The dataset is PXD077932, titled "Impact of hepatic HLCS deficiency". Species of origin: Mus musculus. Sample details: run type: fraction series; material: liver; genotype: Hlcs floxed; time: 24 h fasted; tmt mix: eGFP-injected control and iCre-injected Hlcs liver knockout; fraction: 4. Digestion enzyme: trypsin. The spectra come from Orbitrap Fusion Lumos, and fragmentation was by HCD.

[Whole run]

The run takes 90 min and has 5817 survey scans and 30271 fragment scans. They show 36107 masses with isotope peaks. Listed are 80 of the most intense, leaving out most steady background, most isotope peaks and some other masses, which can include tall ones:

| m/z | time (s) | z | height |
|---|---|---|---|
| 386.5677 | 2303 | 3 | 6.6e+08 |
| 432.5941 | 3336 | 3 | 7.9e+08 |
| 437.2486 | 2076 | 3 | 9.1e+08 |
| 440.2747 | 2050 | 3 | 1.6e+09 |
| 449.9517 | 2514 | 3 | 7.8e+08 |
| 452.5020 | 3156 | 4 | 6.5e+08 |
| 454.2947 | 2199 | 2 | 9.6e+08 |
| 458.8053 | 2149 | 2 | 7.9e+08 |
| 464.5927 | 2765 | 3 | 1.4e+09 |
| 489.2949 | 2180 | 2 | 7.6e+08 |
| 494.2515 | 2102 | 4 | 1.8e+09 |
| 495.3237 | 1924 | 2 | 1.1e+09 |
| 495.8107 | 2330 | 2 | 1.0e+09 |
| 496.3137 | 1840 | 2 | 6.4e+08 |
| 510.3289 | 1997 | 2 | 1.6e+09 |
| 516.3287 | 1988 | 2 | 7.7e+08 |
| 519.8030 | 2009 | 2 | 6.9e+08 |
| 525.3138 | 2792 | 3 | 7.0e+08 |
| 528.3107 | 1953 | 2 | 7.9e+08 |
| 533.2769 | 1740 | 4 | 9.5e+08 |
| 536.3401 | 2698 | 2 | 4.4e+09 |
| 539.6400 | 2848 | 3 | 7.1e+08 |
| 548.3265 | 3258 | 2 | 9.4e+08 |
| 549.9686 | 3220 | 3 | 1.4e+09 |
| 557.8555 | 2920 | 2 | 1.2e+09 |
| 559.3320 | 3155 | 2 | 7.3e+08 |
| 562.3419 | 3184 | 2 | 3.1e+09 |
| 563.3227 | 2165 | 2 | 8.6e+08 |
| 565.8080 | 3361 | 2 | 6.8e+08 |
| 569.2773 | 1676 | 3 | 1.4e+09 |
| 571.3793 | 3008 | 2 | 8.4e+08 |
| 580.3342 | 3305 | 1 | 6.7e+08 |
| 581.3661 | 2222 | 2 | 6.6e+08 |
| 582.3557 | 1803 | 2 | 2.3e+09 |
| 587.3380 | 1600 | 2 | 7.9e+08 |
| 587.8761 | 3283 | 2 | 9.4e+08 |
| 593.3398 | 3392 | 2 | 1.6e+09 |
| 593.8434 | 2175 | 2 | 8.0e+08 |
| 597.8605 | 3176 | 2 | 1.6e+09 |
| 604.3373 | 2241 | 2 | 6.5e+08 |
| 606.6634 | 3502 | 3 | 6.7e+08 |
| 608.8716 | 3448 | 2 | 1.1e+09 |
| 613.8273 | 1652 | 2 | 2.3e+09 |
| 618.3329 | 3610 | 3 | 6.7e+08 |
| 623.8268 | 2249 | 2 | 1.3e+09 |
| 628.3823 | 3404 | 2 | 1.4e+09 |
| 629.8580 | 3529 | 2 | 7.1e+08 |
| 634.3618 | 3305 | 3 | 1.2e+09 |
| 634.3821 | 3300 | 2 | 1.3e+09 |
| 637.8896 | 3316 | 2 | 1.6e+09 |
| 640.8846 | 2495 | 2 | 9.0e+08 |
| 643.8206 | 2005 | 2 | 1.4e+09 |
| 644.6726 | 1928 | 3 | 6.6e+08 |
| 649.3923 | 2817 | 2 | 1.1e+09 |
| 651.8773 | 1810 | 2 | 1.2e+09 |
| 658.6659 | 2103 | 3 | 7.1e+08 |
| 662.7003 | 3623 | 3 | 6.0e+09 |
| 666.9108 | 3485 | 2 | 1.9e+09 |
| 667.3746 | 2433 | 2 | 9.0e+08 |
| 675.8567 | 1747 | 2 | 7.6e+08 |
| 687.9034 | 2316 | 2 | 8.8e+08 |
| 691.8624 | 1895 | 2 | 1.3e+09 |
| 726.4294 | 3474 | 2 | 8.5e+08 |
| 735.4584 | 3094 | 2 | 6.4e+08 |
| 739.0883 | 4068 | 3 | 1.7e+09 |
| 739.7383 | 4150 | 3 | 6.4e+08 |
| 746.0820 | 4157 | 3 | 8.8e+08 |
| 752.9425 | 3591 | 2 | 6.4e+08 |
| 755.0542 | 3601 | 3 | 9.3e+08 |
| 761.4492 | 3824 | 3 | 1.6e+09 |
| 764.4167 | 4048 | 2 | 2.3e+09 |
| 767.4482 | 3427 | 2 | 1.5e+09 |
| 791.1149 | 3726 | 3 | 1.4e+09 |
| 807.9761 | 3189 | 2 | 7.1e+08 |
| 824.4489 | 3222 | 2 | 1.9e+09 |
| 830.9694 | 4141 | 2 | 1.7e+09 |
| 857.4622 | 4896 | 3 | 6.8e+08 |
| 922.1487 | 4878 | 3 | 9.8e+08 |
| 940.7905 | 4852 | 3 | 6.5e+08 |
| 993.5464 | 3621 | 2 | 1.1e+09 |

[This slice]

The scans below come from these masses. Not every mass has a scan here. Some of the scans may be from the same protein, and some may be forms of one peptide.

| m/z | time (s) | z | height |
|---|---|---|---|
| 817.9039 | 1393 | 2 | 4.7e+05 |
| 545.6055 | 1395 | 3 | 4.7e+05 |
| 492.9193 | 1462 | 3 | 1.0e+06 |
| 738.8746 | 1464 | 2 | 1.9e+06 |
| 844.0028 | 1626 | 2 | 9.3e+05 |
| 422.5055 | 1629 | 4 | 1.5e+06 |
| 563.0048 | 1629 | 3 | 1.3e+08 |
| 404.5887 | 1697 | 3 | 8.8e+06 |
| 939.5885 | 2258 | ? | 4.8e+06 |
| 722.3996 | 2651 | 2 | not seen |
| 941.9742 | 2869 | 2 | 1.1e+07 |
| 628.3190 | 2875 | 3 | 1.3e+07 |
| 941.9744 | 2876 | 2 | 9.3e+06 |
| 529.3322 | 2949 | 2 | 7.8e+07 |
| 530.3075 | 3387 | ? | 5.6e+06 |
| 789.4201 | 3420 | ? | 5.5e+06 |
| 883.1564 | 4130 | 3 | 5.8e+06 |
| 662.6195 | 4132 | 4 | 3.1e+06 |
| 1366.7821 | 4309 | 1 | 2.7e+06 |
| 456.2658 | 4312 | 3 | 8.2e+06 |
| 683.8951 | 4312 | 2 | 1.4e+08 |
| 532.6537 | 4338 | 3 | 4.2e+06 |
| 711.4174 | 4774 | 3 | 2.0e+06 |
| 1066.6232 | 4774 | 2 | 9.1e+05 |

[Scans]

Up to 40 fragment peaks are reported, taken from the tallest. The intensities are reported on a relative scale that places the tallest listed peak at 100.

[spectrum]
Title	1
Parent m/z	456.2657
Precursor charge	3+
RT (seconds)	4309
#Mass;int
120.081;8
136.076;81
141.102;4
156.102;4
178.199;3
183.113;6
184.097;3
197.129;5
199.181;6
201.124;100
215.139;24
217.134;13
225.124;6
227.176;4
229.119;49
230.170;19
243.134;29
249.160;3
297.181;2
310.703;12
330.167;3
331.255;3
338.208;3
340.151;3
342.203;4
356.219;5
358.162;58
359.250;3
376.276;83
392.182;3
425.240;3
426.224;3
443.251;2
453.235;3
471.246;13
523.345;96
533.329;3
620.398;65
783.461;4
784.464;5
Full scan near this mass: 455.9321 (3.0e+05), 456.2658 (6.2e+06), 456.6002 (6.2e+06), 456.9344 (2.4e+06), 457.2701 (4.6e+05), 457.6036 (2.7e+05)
Fragment matches:
120.081 immonium F
136.076 immonium Y
199.181 int. LL-CO
201.124 a2
215.139 int. LE-CO
225.124 int. LE-H2O
227.176 int. LL
229.119 b2
230.170 whole tag
243.134 int. LE
310.703 y3²⁺
330.167 a3
338.208 int. LEL-H2O
340.151 b3-H2O
356.219 int. LEL
358.162 b3
359.250 y1-NH3
376.276 y1
443.251 a4
453.235 b4-H2O
471.246 b4
523.345 y2
620.398 y3
783.461 y4
Match: DLELLYPFK[TMT6plex] (99%)
Source protein: Epoxide hydrolase 1 (Ephx1, Q9D379)

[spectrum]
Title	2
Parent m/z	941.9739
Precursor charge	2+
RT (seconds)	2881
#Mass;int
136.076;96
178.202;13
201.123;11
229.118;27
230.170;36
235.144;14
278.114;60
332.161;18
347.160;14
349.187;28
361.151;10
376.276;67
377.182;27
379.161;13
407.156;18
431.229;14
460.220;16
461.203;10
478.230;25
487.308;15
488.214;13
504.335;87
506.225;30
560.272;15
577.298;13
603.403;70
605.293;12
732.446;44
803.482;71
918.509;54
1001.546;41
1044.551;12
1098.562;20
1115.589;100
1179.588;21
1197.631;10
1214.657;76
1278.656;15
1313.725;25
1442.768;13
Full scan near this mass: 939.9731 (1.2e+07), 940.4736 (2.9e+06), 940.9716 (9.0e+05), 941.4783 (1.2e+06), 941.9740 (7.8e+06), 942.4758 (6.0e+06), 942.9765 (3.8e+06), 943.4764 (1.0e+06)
Fragment matches:
136.076 immonium Y
201.123 int. VE-CO
229.118 int. VE
230.170 whole tag
278.114 b3
349.187 a4
361.151 int. VNM[Oxidation]
376.276 y1
377.182 b4
460.220 int. VVNM[Oxidation]
478.230 a5
487.308 y2-NH3
488.214 b5-H2O
504.335 y2
506.225 b5
577.298 a6
603.403 y3
605.293 b6
732.446 y4
803.482 y5
918.509 y6
1001.546 y7-CH4SO
1115.589 y8-CH4SO
1179.588 y8
1214.657 y9-CH4SO
1278.656 y9
1313.725 y10-CH4SO
1442.768 y11-CH4SO
Match: GGYVEVVNM[Oxidation]DAEVQK[TMT6plex] (99%)
Source protein: Alanine aminotransferase 1 (Gpt, Q8QZR5)

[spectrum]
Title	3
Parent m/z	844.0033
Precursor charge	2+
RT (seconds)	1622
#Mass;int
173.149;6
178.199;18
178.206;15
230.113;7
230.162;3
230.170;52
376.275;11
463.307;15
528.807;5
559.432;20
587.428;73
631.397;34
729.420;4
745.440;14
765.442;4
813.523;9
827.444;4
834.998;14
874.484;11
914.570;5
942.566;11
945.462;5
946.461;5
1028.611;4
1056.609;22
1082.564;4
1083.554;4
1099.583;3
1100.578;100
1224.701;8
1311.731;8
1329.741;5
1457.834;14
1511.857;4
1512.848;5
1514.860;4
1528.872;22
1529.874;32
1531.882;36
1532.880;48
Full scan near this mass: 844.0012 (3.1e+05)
Fragment matches:
230.170 whole tag
376.275 y1
463.307 y2
528.807 b5²⁺
559.432 a1
587.428 b1
631.397 y4
745.440 y5
813.523 b3
834.998 precursor-H2O²⁺
874.484 y6
914.570 a4
942.566 b4
1028.611 a5
1056.609 b5
1082.564 y8-H2O
1083.554 y8-NH3
1100.578 y8
1224.701 b7
1311.731 b8
Match: [TMT6plex]-K[TMT6plex]PEENPASK[TMT6plex] (99%)
Source protein: Eukaryotic translation initiation factor 4B (Eif4b, Q8BGD9)

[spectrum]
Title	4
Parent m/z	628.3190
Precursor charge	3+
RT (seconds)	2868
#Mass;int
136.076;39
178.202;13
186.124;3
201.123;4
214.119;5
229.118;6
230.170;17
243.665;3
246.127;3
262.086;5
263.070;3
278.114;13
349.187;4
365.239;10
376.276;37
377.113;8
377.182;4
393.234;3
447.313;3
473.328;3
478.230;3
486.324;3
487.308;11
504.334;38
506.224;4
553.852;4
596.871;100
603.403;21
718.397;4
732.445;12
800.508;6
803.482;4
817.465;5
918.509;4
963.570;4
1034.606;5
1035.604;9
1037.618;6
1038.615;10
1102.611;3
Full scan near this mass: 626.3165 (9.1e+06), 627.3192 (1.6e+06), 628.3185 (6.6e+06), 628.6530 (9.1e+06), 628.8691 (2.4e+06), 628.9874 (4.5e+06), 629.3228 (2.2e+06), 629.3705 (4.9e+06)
The same neutral mass as scan 2, in a different charge state and at about the same time. Shared peaks include scan 2's b4, b5, y1, y2, y3, y4, y5 and y6.
Fragment matches:
136.076 immonium Y
186.124 int. VN-CO
201.123 int. VE-CO
214.119 int. VN
229.118 int. VE
230.170 whole tag
262.086 int. NM[Oxidation]
263.070 int. M[Oxidation]D
278.114 b3
349.187 a4
376.276 y1
377.113 int. NM[Oxidation]D
377.182 b4
478.230 a5
486.324 y2-H2O
487.308 y2-NH3
504.334 y2
506.224 b5
603.403 y3
732.445 y4
803.482 y5
918.509 y6
Match: GGYVEVVNM[Oxidation]DAEVQK[TMT6plex] (99%)
Source protein: Alanine aminotransferase 1 (Gpt, Q8QZR5)

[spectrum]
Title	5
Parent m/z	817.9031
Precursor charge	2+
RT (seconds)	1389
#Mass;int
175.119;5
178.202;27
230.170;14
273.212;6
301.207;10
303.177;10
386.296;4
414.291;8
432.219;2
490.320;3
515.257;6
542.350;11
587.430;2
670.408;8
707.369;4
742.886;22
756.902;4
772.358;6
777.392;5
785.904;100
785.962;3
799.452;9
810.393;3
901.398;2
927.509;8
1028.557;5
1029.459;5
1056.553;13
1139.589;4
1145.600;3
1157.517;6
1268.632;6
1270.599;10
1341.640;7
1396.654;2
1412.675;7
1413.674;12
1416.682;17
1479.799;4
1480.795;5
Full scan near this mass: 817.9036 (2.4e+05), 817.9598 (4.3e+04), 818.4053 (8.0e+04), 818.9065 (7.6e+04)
Fragment matches:
175.119 y1
230.170 whole tag
273.212 a1
301.207 b1
303.177 y2
386.296 a2
414.291 b2
432.219 y3
515.257 y4-CH4SO
542.350 b3
670.408 b4
772.358 y6-CH4SO
785.904 precursor-CH4SO²⁺
799.452 b5
901.398 y7-CH4SO
927.509 b6
1028.557 a7
1029.459 y8-CH4SO
1056.553 b7
1139.589 b8-CH4SO
1157.517 y9-CH4SO
1268.632 b9-CH4SO
1270.599 y10-CH4SO
Match: [TMT6plex]-ALQQEQEM[Oxidation]EQR (99%)
Source protein: Transcriptional repressor p66 alpha (Gatad2a, Q8CHY6)

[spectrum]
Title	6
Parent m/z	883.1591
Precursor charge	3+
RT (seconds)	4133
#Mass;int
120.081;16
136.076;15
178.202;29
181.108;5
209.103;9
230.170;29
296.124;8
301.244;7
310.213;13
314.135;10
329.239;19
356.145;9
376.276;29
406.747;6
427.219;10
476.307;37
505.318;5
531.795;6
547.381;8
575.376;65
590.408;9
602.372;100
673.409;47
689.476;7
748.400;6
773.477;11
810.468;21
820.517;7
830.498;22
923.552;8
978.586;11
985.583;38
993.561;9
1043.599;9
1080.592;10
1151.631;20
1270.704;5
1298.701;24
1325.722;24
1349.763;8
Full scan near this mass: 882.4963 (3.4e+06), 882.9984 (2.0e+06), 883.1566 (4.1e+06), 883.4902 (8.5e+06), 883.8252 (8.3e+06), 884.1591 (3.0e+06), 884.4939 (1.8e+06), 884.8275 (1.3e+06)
Fragment matches:
120.081 immonium F
136.076 immonium Y
181.108 int. HA-CO
209.103 int. HA
230.170 whole tag
296.124 int. PSE-H2O
301.244 a1
314.135 int. PSE
329.239 b1
376.276 y1
427.219 int. PSEI
476.307 b2
505.318 y2
547.381 a3
575.376 b3
602.372 y3
673.409 y4
773.477 b5
810.468 y5
830.498 b6
923.552 y6
993.561 b7
1080.592 b8
1151.631 b9
1270.704 a10
1298.701 b10
1349.763 y10
Match: [TMT6plex]-VFVPTGYSAFPSEILHAPEK[TMT6plex] (99%)
Source protein: Epoxide hydrolase 1 (Ephx1, Q9D379)

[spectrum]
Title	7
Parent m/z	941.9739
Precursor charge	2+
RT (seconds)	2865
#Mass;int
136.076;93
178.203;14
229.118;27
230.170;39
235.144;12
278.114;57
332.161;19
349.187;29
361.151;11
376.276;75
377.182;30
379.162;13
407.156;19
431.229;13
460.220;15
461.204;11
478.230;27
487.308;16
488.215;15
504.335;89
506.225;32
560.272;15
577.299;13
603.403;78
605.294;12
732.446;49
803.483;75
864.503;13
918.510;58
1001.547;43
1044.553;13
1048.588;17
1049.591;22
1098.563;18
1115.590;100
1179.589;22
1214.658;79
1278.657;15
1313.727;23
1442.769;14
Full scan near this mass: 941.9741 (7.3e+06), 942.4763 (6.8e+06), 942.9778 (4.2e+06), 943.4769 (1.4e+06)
The same precursor as scan 2 and at about the same time. The peaks in common include that scan's y1, y2, y3, y4, y5, y6, y8 and y9.
Fragment matches:
136.076 immonium Y
229.118 int. VE
230.170 whole tag
278.114 b3
349.187 a4
361.151 int. VNM[Oxidation]
376.276 y1
377.182 b4
460.220 int. VVNM[Oxidation]
478.230 a5
487.308 y2-NH3
488.215 b5-H2O
504.335 y2
506.225 b5
577.299 a6
603.403 y3
605.294 b6
732.446 y4
803.483 y5
918.510 y6
1001.547 y7-CH4SO
1115.590 y8-CH4SO
1179.589 y8
1214.658 y9-CH4SO
1278.657 y9
1313.727 y10-CH4SO
1442.769 y11-CH4SO
Match: GGYVEVVNM[Oxidation]DAEVQK[TMT6plex] (99%)
Source protein: Alanine aminotransferase 1 (Gpt, Q8QZR5)

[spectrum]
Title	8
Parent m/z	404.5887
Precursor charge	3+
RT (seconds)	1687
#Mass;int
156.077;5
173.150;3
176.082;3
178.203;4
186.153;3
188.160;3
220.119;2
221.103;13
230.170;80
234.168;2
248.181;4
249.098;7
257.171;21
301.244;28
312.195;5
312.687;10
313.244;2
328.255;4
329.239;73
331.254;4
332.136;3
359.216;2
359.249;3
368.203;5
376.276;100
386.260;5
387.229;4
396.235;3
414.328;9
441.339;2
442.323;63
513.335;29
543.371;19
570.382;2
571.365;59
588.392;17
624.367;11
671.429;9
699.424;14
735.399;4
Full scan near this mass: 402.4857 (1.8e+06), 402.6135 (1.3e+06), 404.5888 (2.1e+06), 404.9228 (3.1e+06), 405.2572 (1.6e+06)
Fragment matches: nothing assigned
Match: none found

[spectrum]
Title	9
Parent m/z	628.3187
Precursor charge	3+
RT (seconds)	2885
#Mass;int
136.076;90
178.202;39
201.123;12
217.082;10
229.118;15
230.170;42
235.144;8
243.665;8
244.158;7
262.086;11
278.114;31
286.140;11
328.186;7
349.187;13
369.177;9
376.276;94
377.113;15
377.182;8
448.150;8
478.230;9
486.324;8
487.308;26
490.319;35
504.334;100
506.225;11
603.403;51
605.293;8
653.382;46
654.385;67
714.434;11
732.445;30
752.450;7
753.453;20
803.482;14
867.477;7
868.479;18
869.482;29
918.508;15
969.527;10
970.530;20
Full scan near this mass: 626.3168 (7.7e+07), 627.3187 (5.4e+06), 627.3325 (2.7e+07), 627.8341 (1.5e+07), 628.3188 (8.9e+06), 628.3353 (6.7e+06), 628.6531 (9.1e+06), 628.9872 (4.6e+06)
The same precursor as scan 4 and at about the same time. Recurring here: scan 4's b4, b5, y1, y2, y3, y4, y5 and y6.
Fragment matches:
136.076 immonium Y
201.123 int. VE-CO
229.118 int. VE
230.170 whole tag
244.158 y2-NH3²⁺
262.086 int. NM[Oxidation]
278.114 b3
328.186 int. VEV
349.187 a4
376.276 y1
377.113 int. NM[Oxidation]D
377.182 b4
448.150 int. NM[Oxidation]DA
478.230 a5
486.324 y2-H2O
487.308 y2-NH3
504.334 y2
506.225 b5
603.403 y3
605.293 b6
714.434 y4-H2O
732.445 y4
803.482 y5
918.508 y6
Match: GGYVEVVNM[Oxidation]DAEVQK[TMT6plex] (99%)
Source protein: Alanine aminotransferase 1 (Gpt, Q8QZR5)

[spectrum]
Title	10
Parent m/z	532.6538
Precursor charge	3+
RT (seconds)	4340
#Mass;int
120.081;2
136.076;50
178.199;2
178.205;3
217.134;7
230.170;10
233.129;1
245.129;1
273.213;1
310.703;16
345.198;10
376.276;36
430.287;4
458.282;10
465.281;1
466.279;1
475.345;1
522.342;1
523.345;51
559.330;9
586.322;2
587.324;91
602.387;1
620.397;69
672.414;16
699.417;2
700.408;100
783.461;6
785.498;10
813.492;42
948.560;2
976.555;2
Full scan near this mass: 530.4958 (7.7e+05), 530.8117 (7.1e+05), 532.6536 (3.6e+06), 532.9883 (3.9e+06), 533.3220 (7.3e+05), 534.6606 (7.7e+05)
Relative to scan 1, the neutral mass is about 229.16 Da heavier. Recurring here: scan 1's y1, y2, y3, y3²⁺ and y4. Moved by the same mass: that scan's b2 to 458.282, b3 to 587.324, b4 to 700.408.
Fragment matches:
120.081 immonium F
136.076 immonium Y
217.134 int. PF-CO
230.170 whole tag
245.129 int. PF
310.703 y3²⁺
345.198 b1
376.276 y1
430.287 a2
458.282 b2
523.345 y2
559.330 a3
587.324 b3
602.387 y3-H2O
620.397 y3
672.414 a4
700.408 b4
783.461 y4
785.498 a5
813.492 b5
948.560 a6
976.555 b6
Match: [TMT6plex]-DLELLYPFK[TMT6plex] (99%)
Source protein: Epoxide hydrolase 1 (Ephx1, Q9D379)

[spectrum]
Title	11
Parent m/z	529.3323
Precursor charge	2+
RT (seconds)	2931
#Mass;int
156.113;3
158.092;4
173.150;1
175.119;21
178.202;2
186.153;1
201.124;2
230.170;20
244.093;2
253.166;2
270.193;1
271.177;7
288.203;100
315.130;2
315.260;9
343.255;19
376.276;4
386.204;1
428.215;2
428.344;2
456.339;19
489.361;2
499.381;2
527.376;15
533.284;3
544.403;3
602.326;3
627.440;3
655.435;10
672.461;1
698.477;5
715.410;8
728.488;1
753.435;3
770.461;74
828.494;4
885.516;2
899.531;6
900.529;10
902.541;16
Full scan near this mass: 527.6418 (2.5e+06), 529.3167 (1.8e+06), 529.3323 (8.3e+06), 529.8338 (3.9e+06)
Fragment matches:
158.092 y1-NH3
175.119 y1
230.170 whole tag
244.093 int. QD
270.193 y2-H2O
271.177 y2-NH3
288.203 y2
315.130 int. AQD
315.260 a1
343.255 b1
386.204 y3-NH3
428.215 int. LAQD
428.344 a2
456.339 b2
499.381 a3
527.376 b3
602.326 y5
627.440 a4
655.435 b4
715.410 y6
753.435 b5-NH3
770.461 b5
Match: [TMT6plex]-LLAQDIR (99%)
Source protein: Epoxide hydrolase 1 (Ephx1, Q9D379)

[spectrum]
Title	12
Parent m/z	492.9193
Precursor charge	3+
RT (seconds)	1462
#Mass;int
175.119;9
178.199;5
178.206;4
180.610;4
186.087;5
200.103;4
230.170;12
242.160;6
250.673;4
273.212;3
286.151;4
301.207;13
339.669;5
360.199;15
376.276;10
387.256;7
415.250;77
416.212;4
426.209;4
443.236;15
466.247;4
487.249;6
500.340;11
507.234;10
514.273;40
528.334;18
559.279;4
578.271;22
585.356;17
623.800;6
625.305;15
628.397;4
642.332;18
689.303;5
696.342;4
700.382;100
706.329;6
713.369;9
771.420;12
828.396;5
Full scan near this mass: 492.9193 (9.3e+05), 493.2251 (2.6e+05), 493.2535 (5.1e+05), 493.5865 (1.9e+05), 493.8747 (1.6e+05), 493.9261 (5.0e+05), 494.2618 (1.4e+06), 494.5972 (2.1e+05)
Fragment matches:
175.119 y1
186.087 int. GQ
200.103 int. AQ
230.170 whole tag
273.212 a1
286.151 y2-NH3
301.207 b1
360.199 y3
387.256 a2
415.250 b2
443.236 y4-CH4SO
500.340 a3
507.234 y4
514.273 y5-CH4SO
528.334 b3
578.271 y5
585.356 b4
642.332 y6-CH4SO
689.303 y6-NH3
700.382 b5
706.329 y6
713.369 y7-CH4SO
771.420 b6
828.396 y8-CH4SO
Match: [TMT6plex]-ANIGDAQAM[Oxidation]GQR (99%)
Source protein: Alanine aminotransferase 1 (Gpt, Q8QZR5)

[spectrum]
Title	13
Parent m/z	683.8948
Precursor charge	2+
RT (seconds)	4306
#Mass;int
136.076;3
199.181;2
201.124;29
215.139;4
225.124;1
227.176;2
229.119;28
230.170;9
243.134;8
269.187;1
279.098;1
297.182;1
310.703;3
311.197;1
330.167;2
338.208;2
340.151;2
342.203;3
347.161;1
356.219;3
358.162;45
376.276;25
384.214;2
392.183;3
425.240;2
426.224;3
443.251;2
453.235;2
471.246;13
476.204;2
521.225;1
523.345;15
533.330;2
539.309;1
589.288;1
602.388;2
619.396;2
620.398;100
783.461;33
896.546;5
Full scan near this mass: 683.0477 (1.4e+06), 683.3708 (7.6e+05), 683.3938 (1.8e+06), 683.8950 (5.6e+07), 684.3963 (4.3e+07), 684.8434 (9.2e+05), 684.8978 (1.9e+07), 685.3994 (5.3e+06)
The same neutral mass as scan 1, at another charge and at about the same time. Shared peaks include scan 1's b2, b3, b4, y1, y2, y3 and y4.
Fragment matches:
136.076 immonium Y
199.181 int. LL-CO
201.124 a2
215.139 int. LE-CO
225.124 int. LE-H2O
227.176 int. LL
229.119 b2
230.170 whole tag
243.134 int. LE
330.167 a3
338.208 int. LEL-H2O
340.151 b3-H2O
356.219 int. LEL
358.162 b3
376.276 y1
443.251 a4
453.235 b4-H2O
471.246 b4
523.345 y2
602.388 y3-H2O
620.398 y3
783.461 y4
896.546 y5
Match: DLELLYPFK[TMT6plex] (99%)
Source protein: Epoxide hydrolase 1 (Ephx1, Q9D379)

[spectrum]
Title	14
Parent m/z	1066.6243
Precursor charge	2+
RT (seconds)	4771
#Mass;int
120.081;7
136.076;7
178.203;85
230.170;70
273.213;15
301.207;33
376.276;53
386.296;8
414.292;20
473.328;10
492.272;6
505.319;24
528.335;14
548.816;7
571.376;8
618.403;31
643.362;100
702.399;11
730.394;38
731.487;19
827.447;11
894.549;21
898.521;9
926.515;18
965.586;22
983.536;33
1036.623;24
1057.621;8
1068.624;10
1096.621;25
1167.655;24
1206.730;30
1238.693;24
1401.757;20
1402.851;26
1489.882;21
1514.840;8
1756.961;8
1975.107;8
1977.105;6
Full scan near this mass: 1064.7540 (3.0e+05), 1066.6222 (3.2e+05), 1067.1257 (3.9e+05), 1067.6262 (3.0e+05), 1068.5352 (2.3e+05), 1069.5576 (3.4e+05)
Fragment matches:
136.076 immonium Y
230.170 whole tag
273.213 a1
301.207 b1
376.276 y1
386.296 a2
414.292 b2
505.319 y2
528.335 b3
618.403 y3
643.362 b4
702.399 a5
730.394 b5
731.487 y4
827.447 b6
894.549 y5
898.521 a7
926.515 b7
965.586 y6
983.536 b8
1036.623 y7
1057.621 precursor-H2O²⁺
1068.624 a9
1096.621 b9
1167.655 b10
1206.730 y9
1238.693 b11
1401.757 b12
1402.851 y11
1489.882 y12
1514.840 b13
1756.961 b15
Match: [TMT6plex]-ALNDSPVGLAAYILEK[TMT6plex] (99%)
Source protein: Epoxide hydrolase 1 (Ephx1, Q9D379)

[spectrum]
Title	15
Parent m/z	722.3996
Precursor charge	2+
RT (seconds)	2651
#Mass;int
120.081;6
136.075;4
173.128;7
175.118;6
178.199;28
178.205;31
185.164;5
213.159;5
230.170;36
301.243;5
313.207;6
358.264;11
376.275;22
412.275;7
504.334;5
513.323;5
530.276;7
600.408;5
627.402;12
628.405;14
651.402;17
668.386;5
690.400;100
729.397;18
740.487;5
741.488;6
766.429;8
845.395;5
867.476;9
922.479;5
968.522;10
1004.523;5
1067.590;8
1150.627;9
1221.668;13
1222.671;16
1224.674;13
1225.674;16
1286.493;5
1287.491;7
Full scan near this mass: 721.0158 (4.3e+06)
Fragment matches:
120.081 immonium F
230.170 whole tag
358.264 y1-H2O
376.275 y1
412.275 b2-CH4SO
504.334 y2
513.323 b3-CH4SO
651.402 y3
690.400 precursor-CH4SO²⁺
729.397 b5-CH4SO
766.429 y4
867.476 y5
968.522 y6
1004.523 b7-CH4SO
1067.590 y7
Match: [TMT6plex]-M[Oxidation]VTTDFQK[TMT6plex] (99%)
Source protein: Proteasome subunit beta type-3 (Psmb3, Q9R1P1)

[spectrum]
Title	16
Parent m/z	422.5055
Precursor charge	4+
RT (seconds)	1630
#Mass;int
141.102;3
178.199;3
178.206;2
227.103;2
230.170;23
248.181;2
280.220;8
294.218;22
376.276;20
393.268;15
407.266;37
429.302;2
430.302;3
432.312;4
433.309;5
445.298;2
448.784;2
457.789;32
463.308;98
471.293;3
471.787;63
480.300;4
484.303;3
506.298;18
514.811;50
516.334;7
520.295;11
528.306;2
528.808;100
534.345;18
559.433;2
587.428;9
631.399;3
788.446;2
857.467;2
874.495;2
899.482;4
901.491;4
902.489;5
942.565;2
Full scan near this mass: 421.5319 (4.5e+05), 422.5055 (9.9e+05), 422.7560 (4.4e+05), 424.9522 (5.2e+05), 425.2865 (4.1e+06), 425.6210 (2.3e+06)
The same neutral mass as scan 3, in a different charge state and at about the same time. Recurring here: that scan's b1, b4, b5²⁺, y1, y2 and y4.
Fragment matches:
227.103 int. PE
230.170 whole tag
294.218 b1²⁺
376.276 y1
407.266 b3²⁺
445.298 y2-H2O
463.308 y2
471.787 b4²⁺
516.334 y3-H2O
520.295 b5-NH3²⁺
528.808 b5²⁺
534.345 y3
559.433 a1
587.428 b1
631.399 y4
942.565 b4
Match: [TMT6plex]-K[TMT6plex]PEENPASK[TMT6plex] (99%)
Source protein: Eukaryotic translation initiation factor 4B (Eif4b, Q8BGD9)

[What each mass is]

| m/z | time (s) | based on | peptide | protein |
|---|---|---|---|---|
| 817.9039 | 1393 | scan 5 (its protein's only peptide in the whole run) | [TMT6plex]-ALQQEQEM[Oxidation]EQR | Gatad2a (rests on one peptide) |
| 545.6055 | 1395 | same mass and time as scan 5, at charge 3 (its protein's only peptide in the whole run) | [TMT6plex]-ALQQEQEM[Oxidation]EQR | Gatad2a (rests on one peptide) |
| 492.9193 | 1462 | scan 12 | [TMT6plex]-ANIGDAQAM[Oxidation]GQR | Gpt |
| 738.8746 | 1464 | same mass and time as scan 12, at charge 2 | [TMT6plex]-ANIGDAQAM[Oxidation]GQR | Gpt |
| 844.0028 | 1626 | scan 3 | [TMT6plex]-K[TMT6plex]PEENPASK[TMT6plex] | Eif4b |
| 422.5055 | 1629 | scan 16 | [TMT6plex]-K[TMT6plex]PEENPASK[TMT6plex] | Eif4b |
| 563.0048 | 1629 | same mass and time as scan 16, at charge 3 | [TMT6plex]-K[TMT6plex]PEENPASK[TMT6plex] | Eif4b |
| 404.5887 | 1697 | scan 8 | unknown | - |
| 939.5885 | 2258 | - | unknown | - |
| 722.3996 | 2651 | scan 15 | [TMT6plex]-M[Oxidation]VTTDFQK[TMT6plex] | Psmb3 |
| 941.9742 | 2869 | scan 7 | GGYVEVVNM[Oxidation]DAEVQK[TMT6plex] | Gpt |
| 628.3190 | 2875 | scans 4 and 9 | GGYVEVVNM[Oxidation]DAEVQK[TMT6plex] | Gpt |
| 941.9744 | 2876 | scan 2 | GGYVEVVNM[Oxidation]DAEVQK[TMT6plex] | Gpt |
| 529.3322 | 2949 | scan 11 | [TMT6plex]-LLAQDIR | Ephx1 |
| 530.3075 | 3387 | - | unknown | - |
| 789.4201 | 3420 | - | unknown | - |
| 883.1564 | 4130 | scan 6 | [TMT6plex]-VFVPTGYSAFPSEILHAPEK[TMT6plex] | Ephx1 |
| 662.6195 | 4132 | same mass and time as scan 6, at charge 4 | [TMT6plex]-VFVPTGYSAFPSEILHAPEK[TMT6plex] | Ephx1 |
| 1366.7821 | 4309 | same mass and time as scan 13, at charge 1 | DLELLYPFK[TMT6plex] | Ephx1 |
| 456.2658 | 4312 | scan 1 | DLELLYPFK[TMT6plex] | Ephx1 |
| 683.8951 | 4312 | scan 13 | DLELLYPFK[TMT6plex] | Ephx1 |
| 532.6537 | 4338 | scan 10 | [TMT6plex]-DLELLYPFK[TMT6plex] | Ephx1 |
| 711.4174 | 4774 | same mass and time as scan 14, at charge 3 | [TMT6plex]-ALNDSPVGLAAYILEK[TMT6plex] | Ephx1 |
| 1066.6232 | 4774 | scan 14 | [TMT6plex]-ALNDSPVGLAAYILEK[TMT6plex] | Ephx1 |

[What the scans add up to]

- Scans 1, 6, 10, 11, 13 and 14: 4 peptides of Epoxide hydrolase 1 (Ephx1, Q9D379). These scans cover residues 278-286, 313-328, 392-411 and 440-446 of its 455 residues.
- Scans 2, 4, 7, 9 and 12: 2 peptides of Alanine aminotransferase 1 (Gpt, Q8QZR5). These scans cover residues 66-77 and 324-338 of its 496 residues.